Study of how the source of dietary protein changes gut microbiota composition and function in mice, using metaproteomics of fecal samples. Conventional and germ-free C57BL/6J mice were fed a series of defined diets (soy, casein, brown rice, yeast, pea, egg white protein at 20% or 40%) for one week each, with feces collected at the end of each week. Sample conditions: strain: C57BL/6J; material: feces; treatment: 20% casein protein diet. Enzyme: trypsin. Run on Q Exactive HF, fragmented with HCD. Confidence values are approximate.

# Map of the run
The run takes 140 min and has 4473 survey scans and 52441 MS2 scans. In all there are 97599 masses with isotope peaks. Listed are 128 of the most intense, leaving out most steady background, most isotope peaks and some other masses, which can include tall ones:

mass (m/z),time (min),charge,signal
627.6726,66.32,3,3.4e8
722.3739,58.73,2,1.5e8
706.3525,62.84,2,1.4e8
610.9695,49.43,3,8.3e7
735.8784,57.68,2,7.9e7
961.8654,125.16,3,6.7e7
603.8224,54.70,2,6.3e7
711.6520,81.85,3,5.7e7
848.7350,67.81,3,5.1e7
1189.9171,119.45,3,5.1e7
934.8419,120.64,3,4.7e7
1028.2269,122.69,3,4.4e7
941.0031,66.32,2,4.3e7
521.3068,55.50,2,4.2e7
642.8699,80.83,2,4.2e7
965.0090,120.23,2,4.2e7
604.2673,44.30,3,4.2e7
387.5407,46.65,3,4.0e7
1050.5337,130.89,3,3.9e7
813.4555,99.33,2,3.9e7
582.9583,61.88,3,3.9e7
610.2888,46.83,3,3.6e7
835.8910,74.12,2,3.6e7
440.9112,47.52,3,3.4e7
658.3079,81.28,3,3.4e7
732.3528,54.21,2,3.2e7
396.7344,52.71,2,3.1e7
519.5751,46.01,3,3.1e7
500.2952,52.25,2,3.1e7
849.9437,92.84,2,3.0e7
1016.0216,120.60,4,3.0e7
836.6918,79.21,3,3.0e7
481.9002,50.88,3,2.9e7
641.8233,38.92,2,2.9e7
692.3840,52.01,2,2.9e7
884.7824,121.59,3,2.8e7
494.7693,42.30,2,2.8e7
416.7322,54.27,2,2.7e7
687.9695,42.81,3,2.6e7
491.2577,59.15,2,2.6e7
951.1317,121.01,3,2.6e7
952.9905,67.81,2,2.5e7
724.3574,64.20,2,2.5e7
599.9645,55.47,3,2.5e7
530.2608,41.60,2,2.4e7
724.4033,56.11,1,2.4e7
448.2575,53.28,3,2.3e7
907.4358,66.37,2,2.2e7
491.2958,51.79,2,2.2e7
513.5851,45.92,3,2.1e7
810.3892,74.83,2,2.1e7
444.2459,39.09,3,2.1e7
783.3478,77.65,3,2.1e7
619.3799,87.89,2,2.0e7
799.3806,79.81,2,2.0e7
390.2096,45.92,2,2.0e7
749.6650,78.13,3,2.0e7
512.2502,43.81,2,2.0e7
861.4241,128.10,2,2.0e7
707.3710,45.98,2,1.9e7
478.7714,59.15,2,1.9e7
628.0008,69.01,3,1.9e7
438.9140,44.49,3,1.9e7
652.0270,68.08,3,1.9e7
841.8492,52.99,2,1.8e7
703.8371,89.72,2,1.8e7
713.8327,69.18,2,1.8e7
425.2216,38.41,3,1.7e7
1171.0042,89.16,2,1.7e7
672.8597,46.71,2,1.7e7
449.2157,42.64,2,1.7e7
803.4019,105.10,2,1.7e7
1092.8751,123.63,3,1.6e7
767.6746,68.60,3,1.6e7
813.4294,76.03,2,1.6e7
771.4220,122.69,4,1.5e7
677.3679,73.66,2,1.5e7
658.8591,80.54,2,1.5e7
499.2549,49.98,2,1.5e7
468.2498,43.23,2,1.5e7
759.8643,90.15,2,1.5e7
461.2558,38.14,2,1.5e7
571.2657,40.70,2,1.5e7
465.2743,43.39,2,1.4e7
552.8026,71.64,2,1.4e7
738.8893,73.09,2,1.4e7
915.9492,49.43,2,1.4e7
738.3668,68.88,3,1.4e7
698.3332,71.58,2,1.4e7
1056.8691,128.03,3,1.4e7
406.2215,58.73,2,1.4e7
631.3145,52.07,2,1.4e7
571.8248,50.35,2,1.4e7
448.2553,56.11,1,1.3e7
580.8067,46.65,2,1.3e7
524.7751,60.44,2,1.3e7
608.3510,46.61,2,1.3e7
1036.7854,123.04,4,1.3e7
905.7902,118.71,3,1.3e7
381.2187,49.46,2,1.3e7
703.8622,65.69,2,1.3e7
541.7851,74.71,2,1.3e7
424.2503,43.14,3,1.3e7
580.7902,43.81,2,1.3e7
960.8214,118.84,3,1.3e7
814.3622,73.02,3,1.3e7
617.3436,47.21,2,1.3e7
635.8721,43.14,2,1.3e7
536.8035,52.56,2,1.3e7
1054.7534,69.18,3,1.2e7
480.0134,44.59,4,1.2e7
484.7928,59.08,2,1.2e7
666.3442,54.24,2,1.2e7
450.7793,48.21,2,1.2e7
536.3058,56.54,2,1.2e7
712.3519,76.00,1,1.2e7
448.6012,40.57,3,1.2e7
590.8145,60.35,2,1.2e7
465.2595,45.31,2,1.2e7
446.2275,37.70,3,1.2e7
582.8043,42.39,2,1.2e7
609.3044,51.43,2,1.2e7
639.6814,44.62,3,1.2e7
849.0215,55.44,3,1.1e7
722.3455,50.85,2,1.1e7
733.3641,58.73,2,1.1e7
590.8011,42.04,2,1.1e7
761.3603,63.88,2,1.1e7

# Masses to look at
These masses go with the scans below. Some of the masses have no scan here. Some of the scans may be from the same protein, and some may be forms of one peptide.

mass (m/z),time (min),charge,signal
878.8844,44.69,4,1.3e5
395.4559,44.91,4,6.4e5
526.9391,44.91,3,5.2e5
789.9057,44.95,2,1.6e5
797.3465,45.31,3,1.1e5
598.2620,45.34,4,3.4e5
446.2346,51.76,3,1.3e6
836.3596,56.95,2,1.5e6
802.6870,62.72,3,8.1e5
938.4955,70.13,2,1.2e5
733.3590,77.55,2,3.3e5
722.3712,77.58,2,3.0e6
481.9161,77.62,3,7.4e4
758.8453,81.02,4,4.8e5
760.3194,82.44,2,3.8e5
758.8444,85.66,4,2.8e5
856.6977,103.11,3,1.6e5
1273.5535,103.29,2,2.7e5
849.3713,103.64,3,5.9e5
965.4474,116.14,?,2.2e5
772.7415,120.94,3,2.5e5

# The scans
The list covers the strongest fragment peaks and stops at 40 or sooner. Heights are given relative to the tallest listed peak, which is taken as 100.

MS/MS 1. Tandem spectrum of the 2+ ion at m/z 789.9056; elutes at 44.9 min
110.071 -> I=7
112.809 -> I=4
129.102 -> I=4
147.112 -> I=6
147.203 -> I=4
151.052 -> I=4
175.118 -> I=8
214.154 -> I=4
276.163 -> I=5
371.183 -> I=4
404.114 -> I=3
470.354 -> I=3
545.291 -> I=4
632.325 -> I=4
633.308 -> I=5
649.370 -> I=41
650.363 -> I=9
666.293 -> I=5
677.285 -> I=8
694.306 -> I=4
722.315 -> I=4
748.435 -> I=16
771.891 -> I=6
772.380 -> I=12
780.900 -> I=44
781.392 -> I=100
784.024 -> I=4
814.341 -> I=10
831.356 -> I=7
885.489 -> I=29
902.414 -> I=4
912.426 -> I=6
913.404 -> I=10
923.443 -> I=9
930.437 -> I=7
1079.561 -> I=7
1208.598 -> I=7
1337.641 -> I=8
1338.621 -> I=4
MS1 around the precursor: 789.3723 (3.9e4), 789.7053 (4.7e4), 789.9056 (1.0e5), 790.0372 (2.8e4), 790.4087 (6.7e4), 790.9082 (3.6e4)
Best match: QLEEGHHVPYITR (99%)
Protein: Mucin-2 (Muc2, Q80Z19, Mus musculus)
Explained peaks: 175.118: y(1), 276.163: y(2), 649.370: y(5), 748.435: y(6), 885.489: y(7), 1079.561: y(9), 1208.598: y(10), 1337.641: y(11), 371.183: b(3), 694.306: b(6), 831.356: b(7), 930.437: b(8), 632.325: y(5)-NH3, 677.285: b(6)-NH3, 814.341: b(7)-NH3, 912.426: b(8)-H2O, 913.404: b(8)-NH3, 214.154: a(2), 780.900: precursor-H2O^2+, 781.392: precursor-NH3^2+, 110.071: imm H

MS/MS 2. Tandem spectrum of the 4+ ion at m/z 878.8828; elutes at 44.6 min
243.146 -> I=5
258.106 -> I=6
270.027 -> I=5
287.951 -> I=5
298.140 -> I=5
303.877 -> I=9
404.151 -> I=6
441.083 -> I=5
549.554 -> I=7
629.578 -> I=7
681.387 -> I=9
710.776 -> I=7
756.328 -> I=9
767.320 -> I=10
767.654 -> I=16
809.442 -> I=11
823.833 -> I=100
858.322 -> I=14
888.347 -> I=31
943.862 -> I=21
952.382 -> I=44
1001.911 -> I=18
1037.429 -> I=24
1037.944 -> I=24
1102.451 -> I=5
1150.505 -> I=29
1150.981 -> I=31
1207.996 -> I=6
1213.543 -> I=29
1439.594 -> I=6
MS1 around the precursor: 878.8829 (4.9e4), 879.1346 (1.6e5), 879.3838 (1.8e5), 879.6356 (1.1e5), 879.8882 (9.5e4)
Best match: INKPEVQC(cam)EDPEAVQEPESC(cam)SEHRAEC(cam)ER (90%)
Protein: Mucin-2 (Muc2, Q80Z19, Mus musculus)
Explained peaks: 710.776: y(11)^2+, 823.833: y(13)^2+, 549.554: y(13)^3+, 888.347: y(14)^2+, 952.382: y(15)^2+, 1001.911: y(16)^2+, 1037.429: y(17)^2+, 767.320: y(19)^3+, 1207.996: y(20)^2+, 681.387: b(6), 809.442: b(7), 1213.543: b(10), 943.862: y(15)-NH3^2+, 258.106: internal-QE, 298.140: internal-PEA, 767.654: y(19)^3+ 13C

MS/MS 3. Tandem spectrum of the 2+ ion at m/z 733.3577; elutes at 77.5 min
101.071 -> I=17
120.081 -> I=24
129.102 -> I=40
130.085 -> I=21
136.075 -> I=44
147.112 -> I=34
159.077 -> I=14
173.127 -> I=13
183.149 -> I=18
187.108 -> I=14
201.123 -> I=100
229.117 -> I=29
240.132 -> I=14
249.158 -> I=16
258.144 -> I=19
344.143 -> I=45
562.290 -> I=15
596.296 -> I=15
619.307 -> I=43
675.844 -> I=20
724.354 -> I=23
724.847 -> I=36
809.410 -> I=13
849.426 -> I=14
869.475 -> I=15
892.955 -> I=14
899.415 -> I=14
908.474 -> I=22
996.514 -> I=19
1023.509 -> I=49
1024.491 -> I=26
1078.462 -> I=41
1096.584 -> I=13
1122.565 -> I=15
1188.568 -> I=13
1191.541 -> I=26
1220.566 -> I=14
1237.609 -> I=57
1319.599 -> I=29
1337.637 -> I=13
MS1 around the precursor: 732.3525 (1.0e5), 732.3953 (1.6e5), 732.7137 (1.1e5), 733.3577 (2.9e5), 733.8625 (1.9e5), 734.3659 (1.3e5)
Best match: DIDVDVNVGEIQK, carrying a sodium ion in place of a proton (+21.982 Da) at an undetermined site (90%)
Protein: Pancreatic lipase-related protein 2 (Pnliprp2, P17892, Mus musculus)
Explained peaks: 147.112: y(1), 596.296: y(5), 809.410: y(7), 908.474: y(8), 1023.509: y(9), 1122.565: y(10), 1237.609: y(11), 619.307: y(11)^2+, 675.844: y(12)^2+, 229.117: b(2), 344.143: b(3), 1078.462: b(10), 1191.541: b(11), 1319.599: b(12), 129.102: y(1)-H2O, 130.085: y(1)-NH3, 258.144: y(2)-NH3, 1220.566: y(11)-NH3, 201.123: a(2), 724.354: precursor-H2O^2+, 724.847: precursor-NH3^2+, 101.071: imm Q

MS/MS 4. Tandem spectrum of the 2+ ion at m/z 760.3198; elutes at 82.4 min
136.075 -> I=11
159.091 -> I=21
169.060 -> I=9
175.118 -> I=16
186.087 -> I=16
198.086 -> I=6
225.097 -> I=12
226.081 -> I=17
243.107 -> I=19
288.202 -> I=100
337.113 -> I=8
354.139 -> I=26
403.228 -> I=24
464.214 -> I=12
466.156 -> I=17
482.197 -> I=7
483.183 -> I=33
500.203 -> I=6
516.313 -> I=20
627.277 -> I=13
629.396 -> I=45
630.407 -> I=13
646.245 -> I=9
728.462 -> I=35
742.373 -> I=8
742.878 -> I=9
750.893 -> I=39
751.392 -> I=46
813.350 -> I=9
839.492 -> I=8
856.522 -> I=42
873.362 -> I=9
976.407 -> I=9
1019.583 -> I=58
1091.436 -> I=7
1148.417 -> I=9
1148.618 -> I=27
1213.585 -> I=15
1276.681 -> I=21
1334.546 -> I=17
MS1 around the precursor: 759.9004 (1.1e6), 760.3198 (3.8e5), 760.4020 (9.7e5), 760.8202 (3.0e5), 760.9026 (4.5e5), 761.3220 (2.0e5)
Best match: GQWGDYWYMGEK (75%) / GQGWDYWYMGEK (10%)
Two adjacent residues could be the other way round.
Protein: RIKEN cDNA 2010106E10 gene (2010106E10Rik, A2ANY3, Mus musculus), if the peptide is right
Explained peaks (top candidate): 464.214: y(4), 627.277: y(5), 813.350: y(6), 976.407: y(7), 1091.436: y(8), 1334.546: y(10), 186.087: b(2), 169.060: b(2)-NH3, 136.075: imm Y, 159.091: imm W
Probable co-eluting peptide: QNQEYQVLLDIR (2+, m/z 759.90): 175.118: y(1), 243.107: b(2), 288.202: y(2), 403.228: y(3), 500.203: b(4), 516.313: y(4), 629.396: y(5), 728.462: y(6), 856.522: y(7), 1019.583: y(8), 1148.618: y(9), 1276.681: y(10)

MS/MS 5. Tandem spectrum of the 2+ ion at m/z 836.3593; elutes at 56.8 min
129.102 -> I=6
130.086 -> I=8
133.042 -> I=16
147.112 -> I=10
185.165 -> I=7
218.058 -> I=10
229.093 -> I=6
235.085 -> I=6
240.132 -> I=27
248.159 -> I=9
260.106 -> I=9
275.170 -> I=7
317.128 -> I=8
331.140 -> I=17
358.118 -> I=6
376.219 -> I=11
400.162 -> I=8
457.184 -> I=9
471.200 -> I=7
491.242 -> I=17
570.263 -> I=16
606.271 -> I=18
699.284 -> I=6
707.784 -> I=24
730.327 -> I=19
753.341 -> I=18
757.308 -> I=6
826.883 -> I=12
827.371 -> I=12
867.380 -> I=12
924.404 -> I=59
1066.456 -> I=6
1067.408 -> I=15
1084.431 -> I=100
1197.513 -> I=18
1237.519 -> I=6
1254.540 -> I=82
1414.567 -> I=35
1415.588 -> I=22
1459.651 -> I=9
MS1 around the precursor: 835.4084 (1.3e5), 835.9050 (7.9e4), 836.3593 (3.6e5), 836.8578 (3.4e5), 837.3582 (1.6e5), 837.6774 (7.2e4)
Best match: GTVC(cam)GLC(cam)GNFDDQTK (99%)
Protein: Mucin-2 (Muc2, Q80Z19, Mus musculus)
Explained peaks: 147.112: y(1), 248.159: y(2), 376.219: y(3), 491.242: y(4), 606.271: y(5), 753.341: y(6), 867.380: y(7), 924.404: y(8), 1084.431: y(9), 1197.513: y(10), 1254.540: y(11), 1414.567: y(12), 707.784: y(12)^2+, 129.102: y(1)-H2O, 130.086: y(1)-NH3, 1067.408: y(9)-NH3, 1237.519: y(11)-NH3, 699.284: y(12)-NH3^2+, 240.132: b(3)-H2O, 400.162: b(4)-H2O, 457.184: b(5)-H2O, 570.263: b(6)-H2O, 218.058: internal-C(cam)G, 260.106: internal-VC(cam), 317.128: internal-VC(cam)G, 331.140: internal-C(cam)GL, 133.042: imm C(cam)

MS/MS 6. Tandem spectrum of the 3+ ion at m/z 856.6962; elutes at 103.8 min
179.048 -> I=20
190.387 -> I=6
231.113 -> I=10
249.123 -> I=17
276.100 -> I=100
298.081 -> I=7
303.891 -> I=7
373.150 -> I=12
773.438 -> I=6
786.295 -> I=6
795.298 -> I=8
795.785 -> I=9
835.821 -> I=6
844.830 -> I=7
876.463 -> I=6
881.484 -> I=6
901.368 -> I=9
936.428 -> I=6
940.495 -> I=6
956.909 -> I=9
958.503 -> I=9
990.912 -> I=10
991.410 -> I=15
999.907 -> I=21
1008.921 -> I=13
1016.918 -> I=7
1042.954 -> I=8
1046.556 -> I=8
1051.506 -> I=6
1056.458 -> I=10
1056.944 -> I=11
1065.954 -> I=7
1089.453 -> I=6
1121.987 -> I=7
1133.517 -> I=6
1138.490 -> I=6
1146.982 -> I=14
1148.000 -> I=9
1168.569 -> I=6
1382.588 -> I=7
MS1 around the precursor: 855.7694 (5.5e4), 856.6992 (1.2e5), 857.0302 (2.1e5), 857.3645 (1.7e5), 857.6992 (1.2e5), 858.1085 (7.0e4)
Best match: EFNFC(cam)SSNTVHEDVLQSLYPC(cam) with a sodium ion in place of a proton (+21.982 Da); the site is not settled (40%)
Protein: Pancreatic lipase-related protein 2 (Pnliprp2, P17892, Mus musculus), if the peptide is right
Explained peaks: 179.048: y(1), 276.100: y(2), 1382.588: y(11), 1089.453: y(18)^2+, 795.298: b(13)^2+, 844.830: b(14)^2+, 901.368: b(15)^2+, 1008.921: b(17)^2+, 1146.982: b(19)^2+, 373.150: b(3)-H2O, 786.295: b(13)-H2O^2+, 835.821: b(14)-H2O^2+, 956.909: b(16)-NH3^2+, 999.907: b(17)-H2O^2+, 1056.458: b(18)-H2O^2+, 1056.944: b(18)-NH3^2+, 1138.490: b(19)-NH3^2+, 249.123: a(2)

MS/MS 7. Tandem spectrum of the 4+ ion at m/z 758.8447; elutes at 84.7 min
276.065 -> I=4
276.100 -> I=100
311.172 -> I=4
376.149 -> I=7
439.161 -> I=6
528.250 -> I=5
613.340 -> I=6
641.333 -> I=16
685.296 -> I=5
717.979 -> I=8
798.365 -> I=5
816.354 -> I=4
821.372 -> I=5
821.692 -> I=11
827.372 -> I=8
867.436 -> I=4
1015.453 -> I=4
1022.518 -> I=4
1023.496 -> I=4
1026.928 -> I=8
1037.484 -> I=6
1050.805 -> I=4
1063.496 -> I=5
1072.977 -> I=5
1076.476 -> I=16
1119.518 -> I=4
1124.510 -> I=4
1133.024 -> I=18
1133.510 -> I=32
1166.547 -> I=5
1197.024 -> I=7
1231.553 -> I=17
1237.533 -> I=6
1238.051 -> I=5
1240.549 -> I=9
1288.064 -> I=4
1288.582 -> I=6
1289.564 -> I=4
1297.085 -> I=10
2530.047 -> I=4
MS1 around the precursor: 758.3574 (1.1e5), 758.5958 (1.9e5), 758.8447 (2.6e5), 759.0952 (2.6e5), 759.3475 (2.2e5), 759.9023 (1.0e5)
Best match: GKDGKEFNFC(cam)SSNTVHEDVLQSLYPC(cam) isolated at M+1 (90%)
Protein: Pancreatic lipase-related protein 2 (Pnliprp2, P17892, Mus musculus)
Explained peaks: 276.100: y(2), 439.161: y(3), 1023.496: b(9), 1026.928: b(18)^2+, 1076.476: b(19)^2+, 717.979: b(19)^3+, 1133.024: b(20)^2+, 1197.024: b(21)^2+, 798.365: b(21)^3+, 1240.549: b(22)^2+, 827.372: b(22)^3+, 1297.085: b(23)^2+, 1124.510: b(20)-NH3^2+, 1231.553: b(22)-H2O^2+, 1288.064: b(23)-H2O^2+, 1288.582: b(23)-NH3^2+

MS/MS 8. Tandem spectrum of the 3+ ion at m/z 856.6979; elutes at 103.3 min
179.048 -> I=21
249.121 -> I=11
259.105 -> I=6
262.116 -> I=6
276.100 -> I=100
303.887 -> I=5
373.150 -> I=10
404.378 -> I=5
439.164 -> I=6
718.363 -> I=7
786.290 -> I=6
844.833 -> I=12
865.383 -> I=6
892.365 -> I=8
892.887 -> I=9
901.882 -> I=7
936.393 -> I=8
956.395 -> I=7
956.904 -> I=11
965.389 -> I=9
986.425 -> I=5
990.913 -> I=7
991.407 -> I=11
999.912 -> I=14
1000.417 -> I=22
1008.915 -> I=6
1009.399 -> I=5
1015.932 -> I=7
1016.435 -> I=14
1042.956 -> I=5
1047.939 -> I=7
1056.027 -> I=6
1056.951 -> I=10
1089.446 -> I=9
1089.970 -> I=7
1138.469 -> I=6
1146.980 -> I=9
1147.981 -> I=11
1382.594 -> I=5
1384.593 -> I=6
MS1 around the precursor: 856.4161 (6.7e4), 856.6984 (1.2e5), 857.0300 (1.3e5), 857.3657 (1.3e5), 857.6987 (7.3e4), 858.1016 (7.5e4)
Best match: EFNFC(cam)SSNTVHEDVLQSLYPC(cam) plus a sodium ion in place of a proton (+21.982 Da), site not determined (40%)
Protein: Pancreatic lipase-related protein 2 (Pnliprp2, P17892, Mus musculus), if the peptide is right
Explained peaks: 179.048: y(1), 276.100: y(2), 439.164: y(3), 1382.594: y(11), 1015.932: y(17)^2+, 1089.446: y(18)^2+, 844.833: b(14)^2+, 965.389: b(16)^2+, 1008.915: b(17)^2+, 1146.980: b(19)^2+, 259.105: b(2)-H2O, 373.150: b(3)-H2O, 786.290: b(13)-H2O^2+, 892.365: b(15)-H2O^2+, 956.395: b(16)-H2O^2+, 956.904: b(16)-NH3^2+, 999.912: b(17)-H2O^2+, 1000.417: b(17)-NH3^2+, 1056.951: b(18)-NH3^2+, 1138.469: b(19)-NH3^2+, 249.121: a(2), 262.116: internal-FN, 1016.435: y(17)^2+ 13C

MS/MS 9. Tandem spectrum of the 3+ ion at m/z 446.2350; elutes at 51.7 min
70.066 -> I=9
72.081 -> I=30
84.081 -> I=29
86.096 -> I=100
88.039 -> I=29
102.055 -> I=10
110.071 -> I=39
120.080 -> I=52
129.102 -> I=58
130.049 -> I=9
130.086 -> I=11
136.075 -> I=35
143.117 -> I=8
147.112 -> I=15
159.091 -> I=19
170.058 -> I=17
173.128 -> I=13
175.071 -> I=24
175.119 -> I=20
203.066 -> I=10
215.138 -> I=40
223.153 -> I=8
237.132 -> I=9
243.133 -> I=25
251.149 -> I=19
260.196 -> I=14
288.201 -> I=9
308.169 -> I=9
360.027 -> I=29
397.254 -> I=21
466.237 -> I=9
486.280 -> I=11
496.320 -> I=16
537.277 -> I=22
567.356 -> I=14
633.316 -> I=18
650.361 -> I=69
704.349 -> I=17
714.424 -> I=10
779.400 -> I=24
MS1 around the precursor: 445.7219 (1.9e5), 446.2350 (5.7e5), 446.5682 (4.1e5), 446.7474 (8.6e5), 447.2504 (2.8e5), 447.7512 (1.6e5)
Best match: DSYKEFAVHLK (99%)
Protein: Mucin-2 (Muc2, Q80Z19, Mus musculus)
Explained peaks: 147.112: y(1), 260.196: y(2), 397.254: y(3), 496.320: y(4), 567.356: y(5), 714.424: y(6), 486.280: y(8)^2+, 203.066: b(2), 129.102: y(1)-H2O, 130.086: y(1)-NH3, 88.039: a(1), 175.071: a(2), 223.153: internal-HL-CO, 237.132: internal-VH, 251.149: internal-HL, 308.169: internal-AVH, 72.081: imm V, 84.081: imm K-NH3, 86.096: imm L/I, 102.055: imm E, 110.071: imm H, 120.080: imm F, 136.075: imm Y

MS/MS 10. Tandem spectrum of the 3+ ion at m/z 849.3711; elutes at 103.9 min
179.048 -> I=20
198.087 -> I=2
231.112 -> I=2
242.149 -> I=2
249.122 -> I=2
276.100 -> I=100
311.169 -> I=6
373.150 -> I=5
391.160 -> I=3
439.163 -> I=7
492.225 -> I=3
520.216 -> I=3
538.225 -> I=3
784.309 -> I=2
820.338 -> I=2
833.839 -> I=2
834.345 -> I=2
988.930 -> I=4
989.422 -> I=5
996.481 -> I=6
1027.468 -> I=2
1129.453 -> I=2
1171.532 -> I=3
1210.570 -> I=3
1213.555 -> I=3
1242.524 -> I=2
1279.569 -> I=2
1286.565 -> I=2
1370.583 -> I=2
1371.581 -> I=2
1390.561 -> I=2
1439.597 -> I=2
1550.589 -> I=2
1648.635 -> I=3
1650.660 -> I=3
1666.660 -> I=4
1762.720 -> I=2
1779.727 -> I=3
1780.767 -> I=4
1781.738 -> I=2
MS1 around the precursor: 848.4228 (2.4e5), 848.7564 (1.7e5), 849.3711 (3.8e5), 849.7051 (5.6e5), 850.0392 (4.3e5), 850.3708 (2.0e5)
Best match: EFNFC(cam)SSNTVHEDVLQSLYPC(cam) (90%)
Protein: Pancreatic lipase-related protein 2 (Pnliprp2, P17892, Mus musculus)
Explained peaks: 179.048: y(1), 276.100: y(2), 439.163: y(3), 391.160: b(3), 538.225: b(4), 784.309: b(13)^2+, 1666.660: b(14), 833.839: b(14)^2+, 373.150: b(3)-H2O, 520.216: b(4)-H2O, 1550.589: b(13)-NH3, 1762.720: b(15)-NH3, 988.930: b(17)-H2O^2+, 989.422: b(17)-NH3^2+, 249.122: a(2), 242.149: internal-LQ, 834.345: b(14)^2+ 13C

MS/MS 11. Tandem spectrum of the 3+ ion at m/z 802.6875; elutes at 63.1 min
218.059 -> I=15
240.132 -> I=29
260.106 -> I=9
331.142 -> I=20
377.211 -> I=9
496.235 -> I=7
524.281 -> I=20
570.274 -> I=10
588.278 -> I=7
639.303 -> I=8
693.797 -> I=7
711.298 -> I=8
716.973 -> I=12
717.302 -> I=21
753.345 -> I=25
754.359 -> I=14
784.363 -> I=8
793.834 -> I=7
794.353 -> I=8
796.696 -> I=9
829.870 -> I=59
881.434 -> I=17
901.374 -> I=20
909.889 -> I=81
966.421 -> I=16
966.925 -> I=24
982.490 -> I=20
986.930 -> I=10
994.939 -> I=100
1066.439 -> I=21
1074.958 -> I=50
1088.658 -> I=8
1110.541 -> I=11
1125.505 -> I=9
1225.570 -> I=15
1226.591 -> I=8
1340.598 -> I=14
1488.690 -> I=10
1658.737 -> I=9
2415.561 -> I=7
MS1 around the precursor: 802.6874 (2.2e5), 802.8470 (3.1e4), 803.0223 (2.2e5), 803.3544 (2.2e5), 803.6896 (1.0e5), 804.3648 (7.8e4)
Relative to scan 5, this peptide measures about 734.34 Da heavier. Shifted by that mass: that scan's y(1) to 881.434 (y(7) here), y(2) to 982.490 (y(8) here), y(3) to 1110.541 (y(9) here), y(4) to 1225.570 (y(10) here), y(5) to 1340.598 (y(11) here).
Best match: GTVC(cam)GLC(cam)GNFDDQTKNDFTTR (99%)
Protein: Mucin-2 (Muc2, Q80Z19, Mus musculus)
Explained peaks: 377.211: y(3), 524.281: y(4), 639.303: y(5), 753.345: y(6), 881.434: y(7), 982.490: y(8), 1110.541: y(9), 1225.570: y(10), 1340.598: y(11), 1658.737: y(14), 829.870: y(14)^2+, 909.889: y(15)^2+, 966.421: y(16)^2+, 994.939: y(17)^2+, 1074.958: y(18)^2+, 716.973: y(18)^3+, 588.278: b(6), 1066.439: b(10), 240.132: b(3)-H2O, 570.274: b(6)-H2O, 901.374: b(9)-H2O, 218.059: internal-C(cam)G, 260.106: internal-VC(cam), 331.142: internal-C(cam)GL, 717.302: y(18)^3+ 13C, 966.925: y(16)^2+ 13C

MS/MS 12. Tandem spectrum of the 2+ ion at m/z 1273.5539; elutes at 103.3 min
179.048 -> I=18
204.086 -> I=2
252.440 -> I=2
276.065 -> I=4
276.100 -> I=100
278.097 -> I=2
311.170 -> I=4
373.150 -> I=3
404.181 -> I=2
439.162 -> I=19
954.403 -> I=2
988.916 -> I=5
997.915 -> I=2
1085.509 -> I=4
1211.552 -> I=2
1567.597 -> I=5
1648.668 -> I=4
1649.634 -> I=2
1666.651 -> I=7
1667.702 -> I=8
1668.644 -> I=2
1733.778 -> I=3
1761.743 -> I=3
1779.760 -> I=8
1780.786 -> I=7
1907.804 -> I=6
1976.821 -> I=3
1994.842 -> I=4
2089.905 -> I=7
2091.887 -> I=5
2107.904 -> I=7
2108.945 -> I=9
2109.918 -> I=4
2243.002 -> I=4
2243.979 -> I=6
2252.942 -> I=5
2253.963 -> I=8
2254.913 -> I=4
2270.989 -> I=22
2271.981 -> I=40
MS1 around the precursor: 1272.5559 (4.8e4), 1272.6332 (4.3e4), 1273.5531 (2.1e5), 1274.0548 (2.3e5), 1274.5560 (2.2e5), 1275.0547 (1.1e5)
The same neutral mass as scan 10, in a different charge state. Recurring here: scan 10's b(14), y(1), y(2) and y(3).
Best match: EFNFC(cam)SSNTVHEDVLQSLYPC(cam) (90%)
Protein: Pancreatic lipase-related protein 2 (Pnliprp2, P17892, Mus musculus)
Explained peaks: 179.048: y(1), 276.100: y(2), 439.162: y(3), 1567.597: b(13), 1666.651: b(14), 1779.760: b(15), 1907.804: b(16), 954.403: b(16)^2+, 1994.842: b(17), 997.915: b(17)^2+, 2107.904: b(18), 2270.989: b(19), 2252.942: y(19)-NH3, 373.150: b(3)-H2O, 1648.668: b(14)-H2O, 1649.634: b(14)-NH3, 1761.743: b(15)-H2O, 1976.821: b(17)-H2O, 988.916: b(17)-H2O^2+, 2089.905: b(18)-H2O, 2253.963: b(19)-NH3, 2243.002: a(19), 2271.981: b(19) 13C

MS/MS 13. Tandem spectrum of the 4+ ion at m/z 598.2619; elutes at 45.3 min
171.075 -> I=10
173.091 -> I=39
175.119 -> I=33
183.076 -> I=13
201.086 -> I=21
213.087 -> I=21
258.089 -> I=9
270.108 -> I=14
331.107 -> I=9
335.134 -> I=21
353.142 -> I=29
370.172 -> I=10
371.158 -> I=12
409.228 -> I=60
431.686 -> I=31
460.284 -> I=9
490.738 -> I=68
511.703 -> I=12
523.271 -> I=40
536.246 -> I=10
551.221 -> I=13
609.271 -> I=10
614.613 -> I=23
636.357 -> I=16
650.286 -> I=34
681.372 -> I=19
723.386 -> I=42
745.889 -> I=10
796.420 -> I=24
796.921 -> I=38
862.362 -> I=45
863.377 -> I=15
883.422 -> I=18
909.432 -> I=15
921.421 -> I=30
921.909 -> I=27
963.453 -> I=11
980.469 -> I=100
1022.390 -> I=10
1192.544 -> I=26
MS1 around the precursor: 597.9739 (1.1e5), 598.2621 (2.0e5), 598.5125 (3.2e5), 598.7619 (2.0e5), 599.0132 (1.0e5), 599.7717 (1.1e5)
Best match: EASTC(cam)PDVSHNPDPC(cam)SLNPHR (99%)
Protein: Mucin-2 (Muc2, Q80Z19, Mus musculus)
Explained peaks: 175.119: y(1), 409.228: y(3), 523.271: y(4), 636.357: y(5), 723.386: y(6), 883.422: y(7), 980.469: y(8), 490.738: y(8)^2+, 1192.544: y(10), 921.421: y(16)^2+, 614.613: y(16)^3+, 201.086: b(2), 963.453: y(8)-NH3, 183.076: b(2)-H2O, 270.108: b(3)-H2O, 371.158: b(4)-H2O, 173.091: a(2), 213.087: internal-PD, 258.089: internal-C(cam)P, 536.246: internal-PDVSH, 650.286: internal-PDVSHN

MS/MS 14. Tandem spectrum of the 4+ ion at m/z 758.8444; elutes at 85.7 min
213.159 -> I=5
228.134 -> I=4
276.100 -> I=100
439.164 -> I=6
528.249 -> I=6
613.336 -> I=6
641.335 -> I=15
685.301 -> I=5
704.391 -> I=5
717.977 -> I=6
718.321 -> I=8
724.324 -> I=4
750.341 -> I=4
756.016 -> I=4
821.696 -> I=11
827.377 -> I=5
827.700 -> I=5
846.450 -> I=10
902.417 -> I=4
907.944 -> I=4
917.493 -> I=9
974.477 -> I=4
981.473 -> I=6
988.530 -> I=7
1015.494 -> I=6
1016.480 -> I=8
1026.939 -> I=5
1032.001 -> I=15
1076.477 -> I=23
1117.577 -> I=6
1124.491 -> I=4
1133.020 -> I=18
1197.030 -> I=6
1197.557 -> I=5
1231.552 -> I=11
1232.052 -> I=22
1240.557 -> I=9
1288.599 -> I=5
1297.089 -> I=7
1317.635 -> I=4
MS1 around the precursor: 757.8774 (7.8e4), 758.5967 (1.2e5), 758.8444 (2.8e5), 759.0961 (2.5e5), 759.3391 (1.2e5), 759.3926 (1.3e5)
Best match: GKDGKEFNFC(cam)SSNTVHEDVLQSLYPC(cam) isolated at M+1 (90%)
Protein: Pancreatic lipase-related protein 2 (Pnliprp2, P17892, Mus musculus)
Explained peaks: 276.100: y(2), 439.164: y(3), 1026.939: b(18)^2+, 1076.477: b(19)^2+, 717.977: b(19)^3+, 1133.020: b(20)^2+, 1197.030: b(21)^2+, 1240.557: b(22)^2+, 827.377: b(22)^3+, 1297.089: b(23)^2+, 1124.491: b(20)-NH3^2+, 1231.552: b(22)-H2O^2+, 1232.052: b(22)-NH3^2+, 1288.599: b(23)-NH3^2+, 213.159: internal-VL

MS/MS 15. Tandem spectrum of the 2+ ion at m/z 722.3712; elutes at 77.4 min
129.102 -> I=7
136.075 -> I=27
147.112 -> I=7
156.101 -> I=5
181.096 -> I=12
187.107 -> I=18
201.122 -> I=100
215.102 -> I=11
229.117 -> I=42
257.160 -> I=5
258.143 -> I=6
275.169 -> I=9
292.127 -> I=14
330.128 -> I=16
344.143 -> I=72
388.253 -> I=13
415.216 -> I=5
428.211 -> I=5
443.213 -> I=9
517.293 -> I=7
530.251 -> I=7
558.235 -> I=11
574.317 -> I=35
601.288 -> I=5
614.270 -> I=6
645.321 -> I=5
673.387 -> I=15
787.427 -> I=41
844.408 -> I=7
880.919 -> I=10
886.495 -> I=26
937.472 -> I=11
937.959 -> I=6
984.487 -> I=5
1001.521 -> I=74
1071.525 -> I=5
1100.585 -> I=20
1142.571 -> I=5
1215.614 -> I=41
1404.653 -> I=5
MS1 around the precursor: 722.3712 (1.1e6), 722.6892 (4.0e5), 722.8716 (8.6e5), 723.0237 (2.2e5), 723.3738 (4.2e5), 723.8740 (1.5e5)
Against scan 3, this peptide measures about 21.97 Da lighter. Recurring here: scan 3's b(2), b(3) and y(1). Moved by the same mass: scan 3's y(5) to 574.317, y(7) to 787.427, y(8) to 886.495, y(9) to 1001.521, y(10) to 1100.585.
Best match: DIDVDVNVGEIQK (99%)
Protein: Pancreatic lipase-related protein 2 (Pnliprp2, P17892, Mus musculus)
Explained peaks: 147.112: y(1), 275.169: y(2), 388.253: y(3), 517.293: y(4), 574.317: y(5), 673.387: y(6), 787.427: y(7), 886.495: y(8), 1001.521: y(9), 1100.585: y(10), 1215.614: y(11), 229.117: b(2), 344.143: b(3), 443.213: b(4), 558.235: b(5), 129.102: y(1)-H2O, 257.160: y(2)-H2O, 258.143: y(2)-NH3, 984.487: y(9)-NH3, 201.122: a(2), 415.216: a(4), 187.107: internal-DV-CO, 215.102: internal-DV, 330.128: internal-DVD, 428.211: internal-VDVN

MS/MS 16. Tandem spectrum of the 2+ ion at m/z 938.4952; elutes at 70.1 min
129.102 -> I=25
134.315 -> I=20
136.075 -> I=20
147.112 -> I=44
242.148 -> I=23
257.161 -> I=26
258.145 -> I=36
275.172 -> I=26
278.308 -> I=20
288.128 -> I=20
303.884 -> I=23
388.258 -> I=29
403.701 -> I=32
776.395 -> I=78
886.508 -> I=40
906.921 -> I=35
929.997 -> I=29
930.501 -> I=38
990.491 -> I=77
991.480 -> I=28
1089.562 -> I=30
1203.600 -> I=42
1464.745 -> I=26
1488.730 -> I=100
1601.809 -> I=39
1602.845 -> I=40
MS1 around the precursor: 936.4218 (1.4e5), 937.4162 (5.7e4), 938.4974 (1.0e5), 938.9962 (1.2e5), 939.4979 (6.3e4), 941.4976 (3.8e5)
Against scan 15, this peptide measures about 432.25 Da heavier. Shared peaks include scan 15's y(1), y(2), y(3) and y(8). Moved by the same mass: that scan's b(3) to 776.395 (b(6) here), b(5) to 990.491 (b(8) here).
Best match: YIRDIDVDVNVGEIQK (90%)
Protein: Pancreatic lipase-related protein 2 (Pnliprp2, P17892, Mus musculus)
Explained peaks: 147.112: y(1), 275.172: y(2), 388.258: y(3), 886.508: y(8), 776.395: b(6), 990.491: b(8), 1089.562: b(9), 1203.600: b(10), 1488.730: b(13), 1601.809: b(14), 129.102: y(1)-H2O, 257.161: y(2)-H2O, 258.145: y(2)-NH3, 929.997: precursor-NH3^2+, 136.075: imm Y, 930.501: precursor-NH3^2+ 13C

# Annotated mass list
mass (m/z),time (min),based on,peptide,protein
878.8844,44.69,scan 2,INKPEVQC(cam)EDPEAVQEPESC(cam)SEHRAEC(cam)ER,Muc2
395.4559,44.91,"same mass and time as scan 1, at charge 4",QLEEGHHVPYITR,Muc2
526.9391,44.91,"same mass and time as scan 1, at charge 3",QLEEGHHVPYITR,Muc2
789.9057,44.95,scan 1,QLEEGHHVPYITR,Muc2
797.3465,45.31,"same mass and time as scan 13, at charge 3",EASTC(cam)PDVSHNPDPC(cam)SLNPHR,Muc2
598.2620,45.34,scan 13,EASTC(cam)PDVSHNPDPC(cam)SLNPHR,Muc2
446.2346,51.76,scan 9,DSYKEFAVHLK,Muc2
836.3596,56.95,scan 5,GTVC(cam)GLC(cam)GNFDDQTK,Muc2
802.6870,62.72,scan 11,GTVC(cam)GLC(cam)GNFDDQTKNDFTTR,Muc2
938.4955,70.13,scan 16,YIRDIDVDVNVGEIQK,Pnliprp2
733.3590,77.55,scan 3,DIDVDVNVGEIQK with a sodium ion in place of a proton (+21.982 Da) (unlocalised),Pnliprp2
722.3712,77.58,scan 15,DIDVDVNVGEIQK,Pnliprp2
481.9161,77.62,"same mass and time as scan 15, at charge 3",DIDVDVNVGEIQK,Pnliprp2
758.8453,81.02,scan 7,GKDGKEFNFC(cam)SSNTVHEDVLQSLYPC(cam) isolated at M+1,Pnliprp2
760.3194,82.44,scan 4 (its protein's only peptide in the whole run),GQWGDYWYMGEK (uncertain),"RIKEN cDNA 2010106E10 gene (A2ANY3), if the peptide is right (rests on one peptide)"
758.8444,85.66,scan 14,GKDGKEFNFC(cam)SSNTVHEDVLQSLYPC(cam) isolated at M+1,Pnliprp2
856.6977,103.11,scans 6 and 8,"EFNFC(cam)SSNTVHEDVLQSLYPC(cam), carrying a sodium ion in place of a proton (+21.982 Da) at an undetermined site (only a guess)","Pnliprp2, if the peptide is right"
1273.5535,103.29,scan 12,EFNFC(cam)SSNTVHEDVLQSLYPC(cam),Pnliprp2
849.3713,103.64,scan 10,EFNFC(cam)SSNTVHEDVLQSLYPC(cam),Pnliprp2
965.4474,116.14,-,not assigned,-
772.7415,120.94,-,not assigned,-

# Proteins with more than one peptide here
- Scans 1, 2, 5, 9, 11 and 13: 6 peptides of Mucin-2 (Muc2, Q80Z19, Mus musculus). These scans cover residues 66-76, 197-225, 938-950, 984-1004 and 1021-1041 of its 4576 residues.
- Scans 3, 7, 10, 12, 14, 15 and 16: 4 peptides of Pancreatic lipase-related protein 2 (Pnliprp2, P17892, Mus musculus). These scans cover residues 415-430 and 457-482 of its 482 residues. Scans 6 and 8 may belong here too.